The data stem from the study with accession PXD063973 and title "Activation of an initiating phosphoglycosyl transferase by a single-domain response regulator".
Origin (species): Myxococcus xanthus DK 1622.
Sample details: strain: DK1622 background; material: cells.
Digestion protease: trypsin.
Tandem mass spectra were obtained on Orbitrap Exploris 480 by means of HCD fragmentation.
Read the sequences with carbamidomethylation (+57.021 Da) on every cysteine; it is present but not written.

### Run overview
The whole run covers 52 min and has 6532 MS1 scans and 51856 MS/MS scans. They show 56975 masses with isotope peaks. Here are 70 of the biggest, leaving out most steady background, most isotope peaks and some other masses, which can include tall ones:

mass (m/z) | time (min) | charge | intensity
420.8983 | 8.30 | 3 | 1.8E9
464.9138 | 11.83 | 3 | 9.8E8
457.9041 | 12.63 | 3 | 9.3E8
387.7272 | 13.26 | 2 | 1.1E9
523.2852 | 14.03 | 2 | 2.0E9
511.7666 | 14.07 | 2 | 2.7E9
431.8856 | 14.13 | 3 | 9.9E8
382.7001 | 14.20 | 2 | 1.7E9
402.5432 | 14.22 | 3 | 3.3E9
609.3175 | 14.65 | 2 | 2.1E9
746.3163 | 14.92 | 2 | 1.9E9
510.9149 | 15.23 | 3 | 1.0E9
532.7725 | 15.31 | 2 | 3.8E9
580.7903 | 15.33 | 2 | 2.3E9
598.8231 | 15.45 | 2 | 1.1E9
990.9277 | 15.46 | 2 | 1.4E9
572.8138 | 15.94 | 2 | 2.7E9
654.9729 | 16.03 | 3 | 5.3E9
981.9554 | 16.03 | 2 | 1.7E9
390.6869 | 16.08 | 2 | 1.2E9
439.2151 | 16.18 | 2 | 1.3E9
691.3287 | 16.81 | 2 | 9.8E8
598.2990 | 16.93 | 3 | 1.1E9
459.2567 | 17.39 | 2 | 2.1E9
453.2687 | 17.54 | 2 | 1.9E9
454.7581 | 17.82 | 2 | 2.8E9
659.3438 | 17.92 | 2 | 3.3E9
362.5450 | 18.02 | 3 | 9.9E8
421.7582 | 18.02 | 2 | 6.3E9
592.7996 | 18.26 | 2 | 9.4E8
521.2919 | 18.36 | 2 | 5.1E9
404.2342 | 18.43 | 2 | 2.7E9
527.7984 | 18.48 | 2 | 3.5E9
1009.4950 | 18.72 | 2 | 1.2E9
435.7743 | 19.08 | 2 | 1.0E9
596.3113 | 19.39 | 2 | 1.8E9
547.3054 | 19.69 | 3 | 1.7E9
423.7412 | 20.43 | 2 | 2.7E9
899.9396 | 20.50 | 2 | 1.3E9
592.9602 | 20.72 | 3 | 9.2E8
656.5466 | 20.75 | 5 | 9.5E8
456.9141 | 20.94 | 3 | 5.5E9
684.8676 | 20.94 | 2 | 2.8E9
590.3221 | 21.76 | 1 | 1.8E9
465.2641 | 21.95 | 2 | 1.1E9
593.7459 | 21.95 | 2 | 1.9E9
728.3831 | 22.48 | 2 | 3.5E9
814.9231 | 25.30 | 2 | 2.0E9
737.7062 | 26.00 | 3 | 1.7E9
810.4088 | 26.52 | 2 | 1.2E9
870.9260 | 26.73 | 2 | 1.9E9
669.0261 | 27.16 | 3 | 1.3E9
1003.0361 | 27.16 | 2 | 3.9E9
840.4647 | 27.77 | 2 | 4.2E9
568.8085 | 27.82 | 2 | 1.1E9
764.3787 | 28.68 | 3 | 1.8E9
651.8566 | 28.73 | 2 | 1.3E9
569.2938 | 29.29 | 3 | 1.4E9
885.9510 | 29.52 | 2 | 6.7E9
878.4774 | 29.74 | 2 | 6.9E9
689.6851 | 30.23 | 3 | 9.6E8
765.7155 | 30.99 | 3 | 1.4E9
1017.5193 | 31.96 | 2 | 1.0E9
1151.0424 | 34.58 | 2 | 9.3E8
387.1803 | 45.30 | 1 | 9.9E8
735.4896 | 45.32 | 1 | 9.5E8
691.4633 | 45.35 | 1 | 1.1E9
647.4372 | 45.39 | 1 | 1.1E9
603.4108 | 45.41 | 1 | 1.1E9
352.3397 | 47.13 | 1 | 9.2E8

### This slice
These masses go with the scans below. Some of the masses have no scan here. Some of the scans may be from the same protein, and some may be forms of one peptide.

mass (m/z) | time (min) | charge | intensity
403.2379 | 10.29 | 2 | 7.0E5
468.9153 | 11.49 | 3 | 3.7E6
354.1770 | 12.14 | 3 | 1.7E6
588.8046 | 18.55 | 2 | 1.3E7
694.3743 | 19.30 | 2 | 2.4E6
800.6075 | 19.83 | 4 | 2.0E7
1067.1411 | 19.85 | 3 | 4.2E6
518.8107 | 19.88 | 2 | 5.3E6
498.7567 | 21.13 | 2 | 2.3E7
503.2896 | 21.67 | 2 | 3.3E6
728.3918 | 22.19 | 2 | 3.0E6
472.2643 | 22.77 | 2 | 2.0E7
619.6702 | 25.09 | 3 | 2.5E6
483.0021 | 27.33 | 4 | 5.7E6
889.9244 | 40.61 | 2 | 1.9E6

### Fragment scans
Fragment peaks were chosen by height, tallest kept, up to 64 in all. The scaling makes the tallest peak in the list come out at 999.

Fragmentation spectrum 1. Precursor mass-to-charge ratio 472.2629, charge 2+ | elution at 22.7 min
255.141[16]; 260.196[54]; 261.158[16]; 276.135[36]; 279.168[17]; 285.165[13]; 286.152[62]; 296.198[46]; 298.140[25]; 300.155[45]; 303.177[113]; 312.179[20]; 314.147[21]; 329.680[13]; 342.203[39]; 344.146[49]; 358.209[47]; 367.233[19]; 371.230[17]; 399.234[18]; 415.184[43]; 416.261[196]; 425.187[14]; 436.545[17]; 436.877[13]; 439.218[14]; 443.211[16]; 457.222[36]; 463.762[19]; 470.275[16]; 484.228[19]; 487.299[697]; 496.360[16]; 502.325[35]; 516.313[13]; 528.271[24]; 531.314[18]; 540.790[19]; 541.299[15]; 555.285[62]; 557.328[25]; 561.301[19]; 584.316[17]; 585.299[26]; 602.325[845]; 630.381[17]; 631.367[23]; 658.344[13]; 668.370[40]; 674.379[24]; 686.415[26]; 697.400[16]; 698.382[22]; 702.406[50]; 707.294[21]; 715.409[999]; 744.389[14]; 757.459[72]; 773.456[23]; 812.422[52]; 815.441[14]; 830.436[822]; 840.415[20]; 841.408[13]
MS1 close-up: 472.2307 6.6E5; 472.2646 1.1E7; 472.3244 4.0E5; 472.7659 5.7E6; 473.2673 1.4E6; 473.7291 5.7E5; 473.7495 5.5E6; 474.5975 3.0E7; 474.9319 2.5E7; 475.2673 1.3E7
Call: DLLDALQR
Posterior probability: 98%
Alternatives: none close
Source protein: Serine/threonine kinase PKN8 (pkn8, Q1DBL2)
What each peak is:
303.177  y2
416.261  y3
487.299  y4
602.325  y5
715.409  y6
358.209  y6++
342.203  b3
528.271  b5
285.165  y2-H2O
286.152  y2-NH3
399.234  y3-NH3
470.275  y4-NH3
584.316  y5-H2O
585.299  y5-NH3
697.400  y6-H2O
698.382  y6-NH3
439.218  b4-H2O
300.155  int LDA

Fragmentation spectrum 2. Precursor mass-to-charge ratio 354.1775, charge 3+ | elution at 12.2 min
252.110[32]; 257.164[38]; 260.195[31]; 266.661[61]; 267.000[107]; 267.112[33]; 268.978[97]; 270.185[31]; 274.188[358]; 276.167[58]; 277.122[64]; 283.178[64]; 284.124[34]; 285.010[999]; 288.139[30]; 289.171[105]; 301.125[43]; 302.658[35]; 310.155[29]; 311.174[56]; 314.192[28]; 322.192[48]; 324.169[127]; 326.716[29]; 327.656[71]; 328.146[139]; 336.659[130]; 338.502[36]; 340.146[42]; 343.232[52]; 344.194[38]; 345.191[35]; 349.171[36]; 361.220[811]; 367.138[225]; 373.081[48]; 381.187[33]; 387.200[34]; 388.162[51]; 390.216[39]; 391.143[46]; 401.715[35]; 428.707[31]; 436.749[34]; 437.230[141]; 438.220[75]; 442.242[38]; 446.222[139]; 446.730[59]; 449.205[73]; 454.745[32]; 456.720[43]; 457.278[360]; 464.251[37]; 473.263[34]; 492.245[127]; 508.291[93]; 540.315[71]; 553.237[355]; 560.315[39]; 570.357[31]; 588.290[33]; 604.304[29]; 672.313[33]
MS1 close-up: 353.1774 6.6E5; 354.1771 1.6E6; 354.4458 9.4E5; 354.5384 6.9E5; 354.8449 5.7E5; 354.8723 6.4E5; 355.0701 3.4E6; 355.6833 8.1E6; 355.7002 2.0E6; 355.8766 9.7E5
Call: SVHGGDFSVR
Posterior probability: 98%
Alternatives: none close
Source protein: histidine kinase (MXAN_6735, Q1CXM1)
What each peak is:
274.188  y2
361.220  y3
508.291  y4
324.169  b3
381.187  b4
553.237  b6
277.122  b6++
257.164  y2-NH3
344.194  y3-NH3
428.707  y8-H2O++
252.110  int HGG
367.138  int HGGD
449.205  int DFSV

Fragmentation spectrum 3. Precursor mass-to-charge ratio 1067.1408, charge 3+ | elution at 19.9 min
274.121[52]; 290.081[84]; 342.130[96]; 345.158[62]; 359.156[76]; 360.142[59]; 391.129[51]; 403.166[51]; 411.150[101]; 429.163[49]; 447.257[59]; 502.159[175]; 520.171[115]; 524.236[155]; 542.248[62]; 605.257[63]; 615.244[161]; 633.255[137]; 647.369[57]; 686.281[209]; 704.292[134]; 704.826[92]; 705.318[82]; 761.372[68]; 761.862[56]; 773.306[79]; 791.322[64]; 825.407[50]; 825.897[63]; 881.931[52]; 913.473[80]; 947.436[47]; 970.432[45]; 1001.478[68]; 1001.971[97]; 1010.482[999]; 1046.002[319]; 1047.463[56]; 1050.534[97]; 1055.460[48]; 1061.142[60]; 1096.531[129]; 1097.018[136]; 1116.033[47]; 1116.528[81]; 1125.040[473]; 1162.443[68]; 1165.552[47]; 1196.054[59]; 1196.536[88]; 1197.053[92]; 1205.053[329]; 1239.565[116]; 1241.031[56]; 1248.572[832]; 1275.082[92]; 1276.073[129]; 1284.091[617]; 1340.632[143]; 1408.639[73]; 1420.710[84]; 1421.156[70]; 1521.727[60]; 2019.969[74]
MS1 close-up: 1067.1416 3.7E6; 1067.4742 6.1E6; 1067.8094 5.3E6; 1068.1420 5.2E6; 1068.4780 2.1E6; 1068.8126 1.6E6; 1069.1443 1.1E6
Call: ETECLASCGTAPCLQINEDHHESLTQAK
Posterior probability: 99%
Alternatives: none close
Source protein: NADH dehydrogenase I, E subunit (MXAN_1086, Q1DDC7)
What each peak is:
447.257  y4
647.369  y6
913.473  y8
1050.534  y9
1165.552  y10
1408.639  y12
704.826  y12++
1521.727  y13
761.372  y13++
825.407  y14++
881.931  y15++
2019.969  y17
1010.482  y17++
1046.002  y18++
1096.531  y19++
1125.040  y20++
1205.053  y21++
1248.572  y22++
1284.091  y23++
1340.632  y24++
947.436  y25+++
360.142  b3
520.171  b4
633.255  b5
704.292  b6
791.322  b7
1001.478  y17-H2O++
1001.971  y17-NH3++
1116.033  y20-H2O++
1116.528  y20-NH3++
1196.054  y21-H2O++
1196.536  y21-NH3++
1239.565  y22-H2O++
1275.082  y23-H2O++
342.130  b3-H2O
502.159  b4-H2O
615.244  b5-H2O
686.281  b6-H2O
773.306  b7-H2O
1162.443  b11-H2O
605.257  a5
1061.142  prec-H2O+++
274.121  int CL
290.081  int EC
345.158  int CLA
391.129  int TEC
403.166  int ECL

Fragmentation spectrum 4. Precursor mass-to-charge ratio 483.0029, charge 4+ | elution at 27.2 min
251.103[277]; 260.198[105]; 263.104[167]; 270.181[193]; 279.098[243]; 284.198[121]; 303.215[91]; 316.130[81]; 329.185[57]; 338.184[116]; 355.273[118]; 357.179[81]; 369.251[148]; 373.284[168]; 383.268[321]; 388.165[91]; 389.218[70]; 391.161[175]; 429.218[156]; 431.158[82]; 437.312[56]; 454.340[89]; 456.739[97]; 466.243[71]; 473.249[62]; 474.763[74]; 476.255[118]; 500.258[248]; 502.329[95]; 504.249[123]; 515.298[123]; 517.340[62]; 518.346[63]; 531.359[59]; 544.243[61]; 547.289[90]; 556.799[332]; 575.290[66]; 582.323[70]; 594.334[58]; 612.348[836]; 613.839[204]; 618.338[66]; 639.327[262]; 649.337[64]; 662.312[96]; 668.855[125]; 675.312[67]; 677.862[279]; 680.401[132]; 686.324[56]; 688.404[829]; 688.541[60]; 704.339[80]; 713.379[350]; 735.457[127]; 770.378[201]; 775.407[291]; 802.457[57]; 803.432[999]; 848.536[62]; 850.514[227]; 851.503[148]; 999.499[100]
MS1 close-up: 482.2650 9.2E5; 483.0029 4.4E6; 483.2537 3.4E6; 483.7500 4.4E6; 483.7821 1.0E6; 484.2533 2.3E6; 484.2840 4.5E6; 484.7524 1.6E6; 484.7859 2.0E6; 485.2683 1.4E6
Call: FDAGIAEIISHYPPDRK
Posterior probability: 99%
Alternatives: none close
Source protein: NADH dehydrogenase I, E subunit (MXAN_1086, Q1DDC7)
What each peak is:
303.215  y2
515.298  y4
612.348  y5
775.407  y6
456.739  y7++
999.499  y8
500.258  y8++
556.799  y9++
677.862  y11++
713.379  y12++
263.104  b2
391.161  b4
504.249  b5
575.290  b6
594.334  y5-H2O
668.855  y11-H2O++
316.130  b3-H2O
686.324  b7-H2O
476.255  a5
547.289  a6
338.184  int ISH
357.179  int DAGI
388.165  int SHY
466.243  int PPDR

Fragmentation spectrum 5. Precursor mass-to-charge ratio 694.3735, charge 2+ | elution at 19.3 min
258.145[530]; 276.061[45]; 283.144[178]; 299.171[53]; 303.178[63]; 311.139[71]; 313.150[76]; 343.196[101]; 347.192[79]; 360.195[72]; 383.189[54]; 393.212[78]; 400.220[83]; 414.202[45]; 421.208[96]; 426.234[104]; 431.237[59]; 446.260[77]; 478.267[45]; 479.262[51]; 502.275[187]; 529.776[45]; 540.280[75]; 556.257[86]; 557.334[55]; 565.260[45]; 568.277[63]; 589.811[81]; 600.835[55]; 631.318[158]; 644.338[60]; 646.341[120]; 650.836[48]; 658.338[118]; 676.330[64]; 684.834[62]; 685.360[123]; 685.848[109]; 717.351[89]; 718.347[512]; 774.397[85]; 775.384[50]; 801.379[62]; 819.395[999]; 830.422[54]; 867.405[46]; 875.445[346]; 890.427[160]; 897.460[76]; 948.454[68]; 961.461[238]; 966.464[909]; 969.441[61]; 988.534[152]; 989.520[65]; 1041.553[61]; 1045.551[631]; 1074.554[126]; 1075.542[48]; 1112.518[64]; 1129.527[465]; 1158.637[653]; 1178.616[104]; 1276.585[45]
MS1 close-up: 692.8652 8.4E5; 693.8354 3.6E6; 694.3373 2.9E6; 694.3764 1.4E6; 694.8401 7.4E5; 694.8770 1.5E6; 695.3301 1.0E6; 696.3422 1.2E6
Call: TQLGLTQAEVAEK
Posterior probability: 99%
Alternatives: none close
Source protein: DNA-binding protein (MXAN_4480, Q1D3X4)
What each peak is:
347.192  y3
446.260  y4
646.341  y6
774.397  y7
875.445  y8
988.534  y9
1045.551  y10
1158.637  y11
343.196  b3
400.220  b4
1041.553  b10
258.145  y2-H2O
383.189  b4-NH3
299.171  int QLG
Probable second peptide in the scan: SGIYFTSEAQQR/2 at m/z 693.83, with y2 303.178, b4 421.208, y3 431.237, y4 502.275, b5 568.277, y5 631.318, y6 718.347, y7 819.395, y8 966.464, y9 1129.527

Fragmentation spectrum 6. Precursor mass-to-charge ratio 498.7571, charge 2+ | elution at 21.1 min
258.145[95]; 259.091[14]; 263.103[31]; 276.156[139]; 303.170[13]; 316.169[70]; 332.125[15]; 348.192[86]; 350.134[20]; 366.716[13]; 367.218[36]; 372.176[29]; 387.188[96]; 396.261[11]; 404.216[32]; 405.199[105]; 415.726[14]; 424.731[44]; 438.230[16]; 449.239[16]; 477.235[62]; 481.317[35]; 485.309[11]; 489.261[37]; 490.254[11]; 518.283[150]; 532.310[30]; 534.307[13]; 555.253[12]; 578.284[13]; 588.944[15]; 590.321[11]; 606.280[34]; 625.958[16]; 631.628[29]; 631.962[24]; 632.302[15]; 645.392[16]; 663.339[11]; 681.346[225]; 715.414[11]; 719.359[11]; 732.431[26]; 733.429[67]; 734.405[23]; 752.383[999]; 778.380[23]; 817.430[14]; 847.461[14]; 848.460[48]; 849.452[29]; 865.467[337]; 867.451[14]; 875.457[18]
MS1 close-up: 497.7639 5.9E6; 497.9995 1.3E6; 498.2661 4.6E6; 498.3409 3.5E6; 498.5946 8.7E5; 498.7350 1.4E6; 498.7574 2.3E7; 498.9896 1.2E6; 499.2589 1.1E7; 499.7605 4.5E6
Call: MLAYLEEK
Posterior probability: 99%
Alternatives: none close
Source protein: NADH dehydrogenase I, E subunit (MXAN_1086, Q1DDC7)
What each peak is:
276.156  y2
405.199  y3
518.283  y4
681.346  y5
752.383  y6
865.467  y7
316.169  b3
258.145  y2-H2O
387.188  y3-H2O
663.339  y5-H2O
847.461  y7-H2O
259.091  int EE
348.192  int LAY
372.176  int LEE
477.235  int AYLE

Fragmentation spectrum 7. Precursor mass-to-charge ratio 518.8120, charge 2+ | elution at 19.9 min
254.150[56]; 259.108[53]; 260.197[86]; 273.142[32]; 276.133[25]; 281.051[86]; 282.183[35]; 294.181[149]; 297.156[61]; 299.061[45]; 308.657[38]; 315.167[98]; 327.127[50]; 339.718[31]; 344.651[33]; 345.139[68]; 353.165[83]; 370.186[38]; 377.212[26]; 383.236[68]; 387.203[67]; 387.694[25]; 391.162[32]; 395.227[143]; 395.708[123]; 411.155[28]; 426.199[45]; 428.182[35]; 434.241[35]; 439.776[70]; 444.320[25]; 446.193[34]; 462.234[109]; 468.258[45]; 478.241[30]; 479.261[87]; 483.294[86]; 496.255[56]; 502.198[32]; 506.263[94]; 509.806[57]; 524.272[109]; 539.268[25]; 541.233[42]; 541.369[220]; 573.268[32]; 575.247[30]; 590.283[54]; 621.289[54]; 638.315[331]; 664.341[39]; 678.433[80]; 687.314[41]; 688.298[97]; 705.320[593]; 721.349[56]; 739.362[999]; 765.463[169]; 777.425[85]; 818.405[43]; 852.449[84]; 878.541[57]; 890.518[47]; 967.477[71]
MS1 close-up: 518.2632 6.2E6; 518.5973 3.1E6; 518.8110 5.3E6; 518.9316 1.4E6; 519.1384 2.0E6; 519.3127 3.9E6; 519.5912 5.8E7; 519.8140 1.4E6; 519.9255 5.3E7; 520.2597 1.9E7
Call: RYTGSVILK
Posterior probability: 45%
Alternatives: anything else (55%)
Source protein: histidine kinase (MXAN_6735, Q1CXM1), if the peptide is right
What each peak is:
260.197  y2
478.241  b4
664.341  b6
777.425  b7
890.518  b8
541.369  y5-H2O
509.806  prec-H2O++
Probable second peptide in the scan: GKEFQDITNETFK/3 at m/z 519.59, with y2 294.181, b3 315.167, y3 395.227, b4 462.234, y4 524.272, y5 638.315, b6 705.320, y6 739.362, b7 818.405, y7 852.449, y8 967.477

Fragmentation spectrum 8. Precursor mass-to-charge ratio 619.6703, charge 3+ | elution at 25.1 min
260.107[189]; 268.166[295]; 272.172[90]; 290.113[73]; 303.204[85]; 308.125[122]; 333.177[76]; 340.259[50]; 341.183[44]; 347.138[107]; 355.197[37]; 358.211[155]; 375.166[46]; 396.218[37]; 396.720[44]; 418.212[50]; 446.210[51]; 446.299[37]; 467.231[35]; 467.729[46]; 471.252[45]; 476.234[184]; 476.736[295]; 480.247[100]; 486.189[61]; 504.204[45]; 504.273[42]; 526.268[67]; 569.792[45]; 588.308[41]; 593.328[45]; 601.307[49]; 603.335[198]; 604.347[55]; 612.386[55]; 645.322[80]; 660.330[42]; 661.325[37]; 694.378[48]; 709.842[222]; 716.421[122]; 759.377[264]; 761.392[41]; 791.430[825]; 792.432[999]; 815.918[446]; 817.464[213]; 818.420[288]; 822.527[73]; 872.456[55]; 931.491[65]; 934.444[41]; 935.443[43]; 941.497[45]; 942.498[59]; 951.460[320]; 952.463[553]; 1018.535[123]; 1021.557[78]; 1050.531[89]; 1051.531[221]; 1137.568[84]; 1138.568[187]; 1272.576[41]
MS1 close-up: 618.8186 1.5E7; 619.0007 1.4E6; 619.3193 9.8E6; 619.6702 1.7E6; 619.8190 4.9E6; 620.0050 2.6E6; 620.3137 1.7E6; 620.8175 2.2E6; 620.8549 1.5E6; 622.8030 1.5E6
Call: LLLVEDDDVQRDSLVK
Posterior probability: 90%
Alternatives: none close
Source protein: histidine kinase (MXAN_6735, Q1CXM1)
What each peak is:
446.299  y4
645.322  y11++
709.842  y12++
759.377  y13++
815.918  y14++
872.456  y15++
340.259  b3
Probable second peptide in the scan: VSVCPTLFGEK/2 at m/z 618.82, with y3 333.177, b4 446.210, y4 480.247, y5 593.328, y6 694.378, y7 791.430, y8 951.460, y9 1050.531, y10 1137.568

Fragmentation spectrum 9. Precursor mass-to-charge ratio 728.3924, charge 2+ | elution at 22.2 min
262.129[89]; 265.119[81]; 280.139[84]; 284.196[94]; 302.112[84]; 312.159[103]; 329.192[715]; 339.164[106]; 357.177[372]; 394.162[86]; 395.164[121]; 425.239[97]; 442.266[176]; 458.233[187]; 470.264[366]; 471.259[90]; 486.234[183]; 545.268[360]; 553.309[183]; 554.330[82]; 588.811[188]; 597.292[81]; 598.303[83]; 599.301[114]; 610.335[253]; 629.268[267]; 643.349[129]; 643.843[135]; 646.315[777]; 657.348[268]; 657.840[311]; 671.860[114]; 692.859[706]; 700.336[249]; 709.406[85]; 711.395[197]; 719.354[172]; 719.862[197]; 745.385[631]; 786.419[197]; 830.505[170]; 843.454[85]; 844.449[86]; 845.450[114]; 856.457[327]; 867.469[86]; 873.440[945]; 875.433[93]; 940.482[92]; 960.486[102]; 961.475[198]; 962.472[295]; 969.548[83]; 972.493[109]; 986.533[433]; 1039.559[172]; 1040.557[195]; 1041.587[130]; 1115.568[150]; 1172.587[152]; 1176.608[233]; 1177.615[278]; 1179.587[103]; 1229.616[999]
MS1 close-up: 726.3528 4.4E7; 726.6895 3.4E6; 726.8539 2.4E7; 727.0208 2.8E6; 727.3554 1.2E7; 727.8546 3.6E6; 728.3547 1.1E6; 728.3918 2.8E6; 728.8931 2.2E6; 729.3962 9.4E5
Call: LLGGEIQVTSEPGR
Posterior probability: 99%
Alternatives: none close
Source protein: histidine kinase (MXAN_6735, Q1CXM1)
What each peak is:
329.192  y3
458.233  y4
545.268  y5
646.315  y6
745.385  y7
873.440  y8
986.533  y9
1115.568  y10
1172.587  y11
1229.616  y12
671.860  y13++
284.196  b3
470.264  b5
711.395  b7
442.266  a5
357.177  int LGGE

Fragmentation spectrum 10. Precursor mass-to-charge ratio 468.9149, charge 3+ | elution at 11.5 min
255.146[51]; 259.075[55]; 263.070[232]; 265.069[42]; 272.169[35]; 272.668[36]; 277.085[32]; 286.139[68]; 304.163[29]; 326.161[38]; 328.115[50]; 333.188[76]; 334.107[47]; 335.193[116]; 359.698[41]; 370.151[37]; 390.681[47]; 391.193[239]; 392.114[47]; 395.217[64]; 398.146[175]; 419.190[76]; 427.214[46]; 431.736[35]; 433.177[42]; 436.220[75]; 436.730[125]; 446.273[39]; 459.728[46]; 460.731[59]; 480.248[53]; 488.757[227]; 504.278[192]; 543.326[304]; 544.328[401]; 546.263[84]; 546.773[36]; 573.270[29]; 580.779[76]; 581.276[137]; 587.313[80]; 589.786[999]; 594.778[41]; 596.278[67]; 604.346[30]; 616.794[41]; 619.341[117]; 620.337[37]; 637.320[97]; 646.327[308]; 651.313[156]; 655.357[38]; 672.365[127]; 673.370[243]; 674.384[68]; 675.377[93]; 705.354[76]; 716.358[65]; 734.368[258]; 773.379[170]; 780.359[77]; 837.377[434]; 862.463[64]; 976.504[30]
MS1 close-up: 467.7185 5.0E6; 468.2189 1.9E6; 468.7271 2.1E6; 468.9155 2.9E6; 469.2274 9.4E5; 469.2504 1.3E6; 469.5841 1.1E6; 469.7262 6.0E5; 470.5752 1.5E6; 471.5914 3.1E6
Call: LLSDNKDGNLSTK
Posterior probability: 99%
Alternatives: none close
Source protein: histidine kinase (MXAN_6735, Q1CXM1)
What each peak is:
335.193  y3
619.341  y6
734.368  y7
862.463  y8
431.736  y8++
976.504  y9
488.757  y9++
589.786  y11++
646.327  y12++
716.358  y7-H2O
480.248  y9-NH3++
580.779  y11-H2O++
581.276  y11-NH3++
637.320  y12-H2O++
Probable second peptide in the scan: VGEM(+15.99)ISER/2 at m/z 468.73, with b3 286.139, y2 304.163, y3 391.193, b4 433.177, y4 504.278, b5 546.263, y5 651.313, y6 780.359, y7 837.377

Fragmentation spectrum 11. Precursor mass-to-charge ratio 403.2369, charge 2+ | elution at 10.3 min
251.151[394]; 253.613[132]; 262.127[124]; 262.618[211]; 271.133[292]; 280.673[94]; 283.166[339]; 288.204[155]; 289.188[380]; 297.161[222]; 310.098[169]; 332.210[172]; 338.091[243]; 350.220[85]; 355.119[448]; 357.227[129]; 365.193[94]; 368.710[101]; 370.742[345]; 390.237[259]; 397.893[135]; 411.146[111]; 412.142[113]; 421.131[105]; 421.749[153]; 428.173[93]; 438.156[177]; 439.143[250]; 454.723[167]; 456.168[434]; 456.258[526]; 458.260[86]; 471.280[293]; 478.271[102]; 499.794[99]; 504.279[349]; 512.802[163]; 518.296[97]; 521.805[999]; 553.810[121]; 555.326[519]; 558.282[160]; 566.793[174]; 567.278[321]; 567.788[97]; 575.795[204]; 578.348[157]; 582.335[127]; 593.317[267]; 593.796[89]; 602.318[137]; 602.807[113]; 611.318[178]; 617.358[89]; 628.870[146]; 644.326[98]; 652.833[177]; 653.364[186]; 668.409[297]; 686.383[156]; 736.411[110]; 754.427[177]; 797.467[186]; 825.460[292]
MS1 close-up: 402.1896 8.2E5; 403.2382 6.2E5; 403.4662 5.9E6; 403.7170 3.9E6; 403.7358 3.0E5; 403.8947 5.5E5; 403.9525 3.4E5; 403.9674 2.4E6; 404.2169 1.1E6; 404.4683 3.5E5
Call: HLVPSPR
Posterior probability: 90%
Alternatives: none close
Source protein: 2,3-bisphosphoglycerate-independent phosphoglycerate mutase (gpmI, Q1DCX8)
What each peak is:
456.258  y4
555.326  y5
668.409  y6
251.151  b2
350.220  b3
332.210  b3-H2O
Probable second peptide in the scan: CGHTITVRPAGATAAK/4 at m/z 403.47, with y3 289.188, b3 355.119, y4 390.237, b4 456.168, y6 518.296, y8 686.383

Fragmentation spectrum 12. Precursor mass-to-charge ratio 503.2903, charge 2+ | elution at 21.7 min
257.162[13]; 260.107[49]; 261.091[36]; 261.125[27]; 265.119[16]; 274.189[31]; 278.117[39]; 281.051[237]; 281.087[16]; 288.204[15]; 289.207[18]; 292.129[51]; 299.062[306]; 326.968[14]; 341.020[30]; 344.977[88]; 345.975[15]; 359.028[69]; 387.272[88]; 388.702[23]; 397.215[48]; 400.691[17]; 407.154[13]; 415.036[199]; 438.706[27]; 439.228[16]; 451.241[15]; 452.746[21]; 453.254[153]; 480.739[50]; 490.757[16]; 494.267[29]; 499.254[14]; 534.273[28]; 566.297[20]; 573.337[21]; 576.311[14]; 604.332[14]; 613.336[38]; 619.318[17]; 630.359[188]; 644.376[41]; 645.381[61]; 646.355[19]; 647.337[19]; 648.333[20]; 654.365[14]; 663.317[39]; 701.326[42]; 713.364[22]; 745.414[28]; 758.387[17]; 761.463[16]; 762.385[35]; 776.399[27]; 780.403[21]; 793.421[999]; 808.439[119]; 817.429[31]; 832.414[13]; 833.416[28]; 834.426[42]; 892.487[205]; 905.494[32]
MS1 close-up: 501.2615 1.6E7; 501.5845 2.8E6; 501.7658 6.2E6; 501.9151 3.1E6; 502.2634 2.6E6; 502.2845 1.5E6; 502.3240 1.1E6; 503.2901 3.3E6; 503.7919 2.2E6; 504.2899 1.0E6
Call: IVYQDLVR
Posterior probability: 85%
Alternatives: anything else (15%)
Source protein: 2,3-bisphosphoglycerate-independent phosphoglycerate mutase (gpmI, Q1DCX8)
What each peak is:
274.189  y2
387.272  y3
630.359  y5
793.421  y6
397.215  y6++
892.487  y7
619.318  b5
257.162  y2-NH3
613.336  y5-NH3
776.399  y6-NH3
388.702  y6-NH3++
292.129  int YQ

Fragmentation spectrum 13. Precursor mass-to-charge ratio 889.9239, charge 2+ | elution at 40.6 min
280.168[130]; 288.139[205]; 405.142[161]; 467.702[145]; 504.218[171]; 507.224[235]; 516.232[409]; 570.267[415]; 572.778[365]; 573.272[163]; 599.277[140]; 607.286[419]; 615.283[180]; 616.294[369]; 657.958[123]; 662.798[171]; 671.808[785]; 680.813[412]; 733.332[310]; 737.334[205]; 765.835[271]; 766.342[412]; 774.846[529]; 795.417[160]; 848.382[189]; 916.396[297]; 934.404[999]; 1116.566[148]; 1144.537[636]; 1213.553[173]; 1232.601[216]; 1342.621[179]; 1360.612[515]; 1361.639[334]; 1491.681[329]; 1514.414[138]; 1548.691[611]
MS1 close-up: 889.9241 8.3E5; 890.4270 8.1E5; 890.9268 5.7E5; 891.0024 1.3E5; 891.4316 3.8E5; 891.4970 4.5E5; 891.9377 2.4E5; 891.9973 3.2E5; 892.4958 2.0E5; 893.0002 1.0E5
Call: unassigned

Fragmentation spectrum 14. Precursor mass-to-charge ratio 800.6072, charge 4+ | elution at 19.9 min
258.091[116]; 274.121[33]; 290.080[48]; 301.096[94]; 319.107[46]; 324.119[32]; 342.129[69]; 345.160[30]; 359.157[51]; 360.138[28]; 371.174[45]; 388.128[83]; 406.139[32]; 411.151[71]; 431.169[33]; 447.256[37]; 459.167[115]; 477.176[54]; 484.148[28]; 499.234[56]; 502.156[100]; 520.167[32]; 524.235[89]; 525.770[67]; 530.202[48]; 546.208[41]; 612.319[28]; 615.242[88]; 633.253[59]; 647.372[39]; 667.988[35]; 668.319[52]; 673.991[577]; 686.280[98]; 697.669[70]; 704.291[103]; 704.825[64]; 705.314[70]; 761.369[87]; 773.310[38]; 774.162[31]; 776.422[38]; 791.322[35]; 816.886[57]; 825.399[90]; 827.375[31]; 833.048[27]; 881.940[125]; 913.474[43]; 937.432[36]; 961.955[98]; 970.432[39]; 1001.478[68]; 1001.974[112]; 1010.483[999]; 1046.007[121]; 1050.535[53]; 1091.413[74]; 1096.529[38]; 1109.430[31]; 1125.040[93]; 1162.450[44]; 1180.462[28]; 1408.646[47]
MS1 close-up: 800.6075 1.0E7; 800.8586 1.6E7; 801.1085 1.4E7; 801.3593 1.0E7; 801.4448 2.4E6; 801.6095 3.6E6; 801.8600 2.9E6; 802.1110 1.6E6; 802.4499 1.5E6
Same neutral mass as scan 3, in a different charge state and at about the same time. Recurring here: scan 3's y12++, y13++, y14++, y15++, y17++, y18++, y19++ and y20++.
Call: ETECLASCGTAPCLQINEDHHESLTQAK
Posterior probability: 99%
Alternatives: none close
Source protein: NADH dehydrogenase I, E subunit (MXAN_1086, Q1DDC7)
What each peak is:
447.256  y4
647.372  y6
776.422  y7
913.474  y8
1050.535  y9
525.770  y9++
1408.646  y12
704.825  y12++
761.369  y13++
825.399  y14++
881.940  y15++
961.955  y16++
1010.483  y17++
673.991  y17+++
1046.007  y18++
697.669  y18+++
1096.529  y19++
1125.040  y20++
360.138  b3
520.167  b4
633.253  b5
704.291  b6
791.322  b7
1109.430  b10
1180.462  b11
816.886  y14-NH3++
1001.478  y17-H2O++
1001.974  y17-NH3++
342.129  b3-H2O
502.156  b4-H2O
615.242  b5-H2O
686.280  b6-H2O
773.310  b7-H2O
1091.413  b10-H2O
1162.450  b11-H2O
258.091  int PC
274.121  int CL
290.080  int EC
301.096  int ASC-H2O
319.107  int ASC
345.160  int CLA
371.174  int PCL
406.139  int SCGT
499.234  int PCLQ
612.319  int PCLQI

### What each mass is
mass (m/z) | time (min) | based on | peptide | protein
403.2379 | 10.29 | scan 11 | HLVPSPR | gpmI
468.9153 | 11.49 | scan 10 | LLSDNKDGNLSTK | histidine kinase (Q1CXM1)
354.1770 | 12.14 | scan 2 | SVHGGDFSVR | histidine kinase (Q1CXM1)
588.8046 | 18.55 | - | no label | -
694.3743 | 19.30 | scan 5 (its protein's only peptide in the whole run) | TQLGLTQAEVAEK | DNA-binding protein (Q1D3X4) (rests on one peptide)
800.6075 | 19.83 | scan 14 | ETECLASCGTAPCLQINEDHHESLTQAK | NADH dehydrogenase I, E subunit (Q1DDC7)
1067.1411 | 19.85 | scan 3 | ETECLASCGTAPCLQINEDHHESLTQAK | NADH dehydrogenase I, E subunit (Q1DDC7)
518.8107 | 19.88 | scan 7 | RYTGSVILK (only a guess) | histidine kinase (Q1CXM1), if the peptide is right
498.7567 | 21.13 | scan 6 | MLAYLEEK | NADH dehydrogenase I, E subunit (Q1DDC7)
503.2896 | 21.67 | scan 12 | IVYQDLVR | gpmI
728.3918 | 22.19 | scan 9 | LLGGEIQVTSEPGR | histidine kinase (Q1CXM1)
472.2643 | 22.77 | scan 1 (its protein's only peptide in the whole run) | DLLDALQR | pkn8 (rests on one peptide)
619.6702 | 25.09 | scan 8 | LLLVEDDDVQRDSLVK | histidine kinase (Q1CXM1)
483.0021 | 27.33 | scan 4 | FDAGIAEIISHYPPDRK | NADH dehydrogenase I, E subunit (Q1DDC7)
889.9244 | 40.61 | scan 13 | no label | -

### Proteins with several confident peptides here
- Scans 2, 8, 9 and 10: 4 peptides of histidine kinase (MXAN_6735, Q1CXM1). These scans cover residues 104-113, 1798-1810, 1988-2001 and 2212-2227 of its 2478 residues. Scan 7 may belong here too.
- Scans 3, 4, 6 and 14: 3 peptides of NADH dehydrogenase I, E subunit (MXAN_1086, Q1DDC7). These scans cover residues 14-30, 103-110 and 126-153 of its 162 residues.
- Scans 11 and 12: 2 peptides of 2,3-bisphosphoglycerate-independent phosphoglycerate mutase (gpmI, Q1DCX8). These scans cover residues 75-82 and 357-363 of its 513 residues.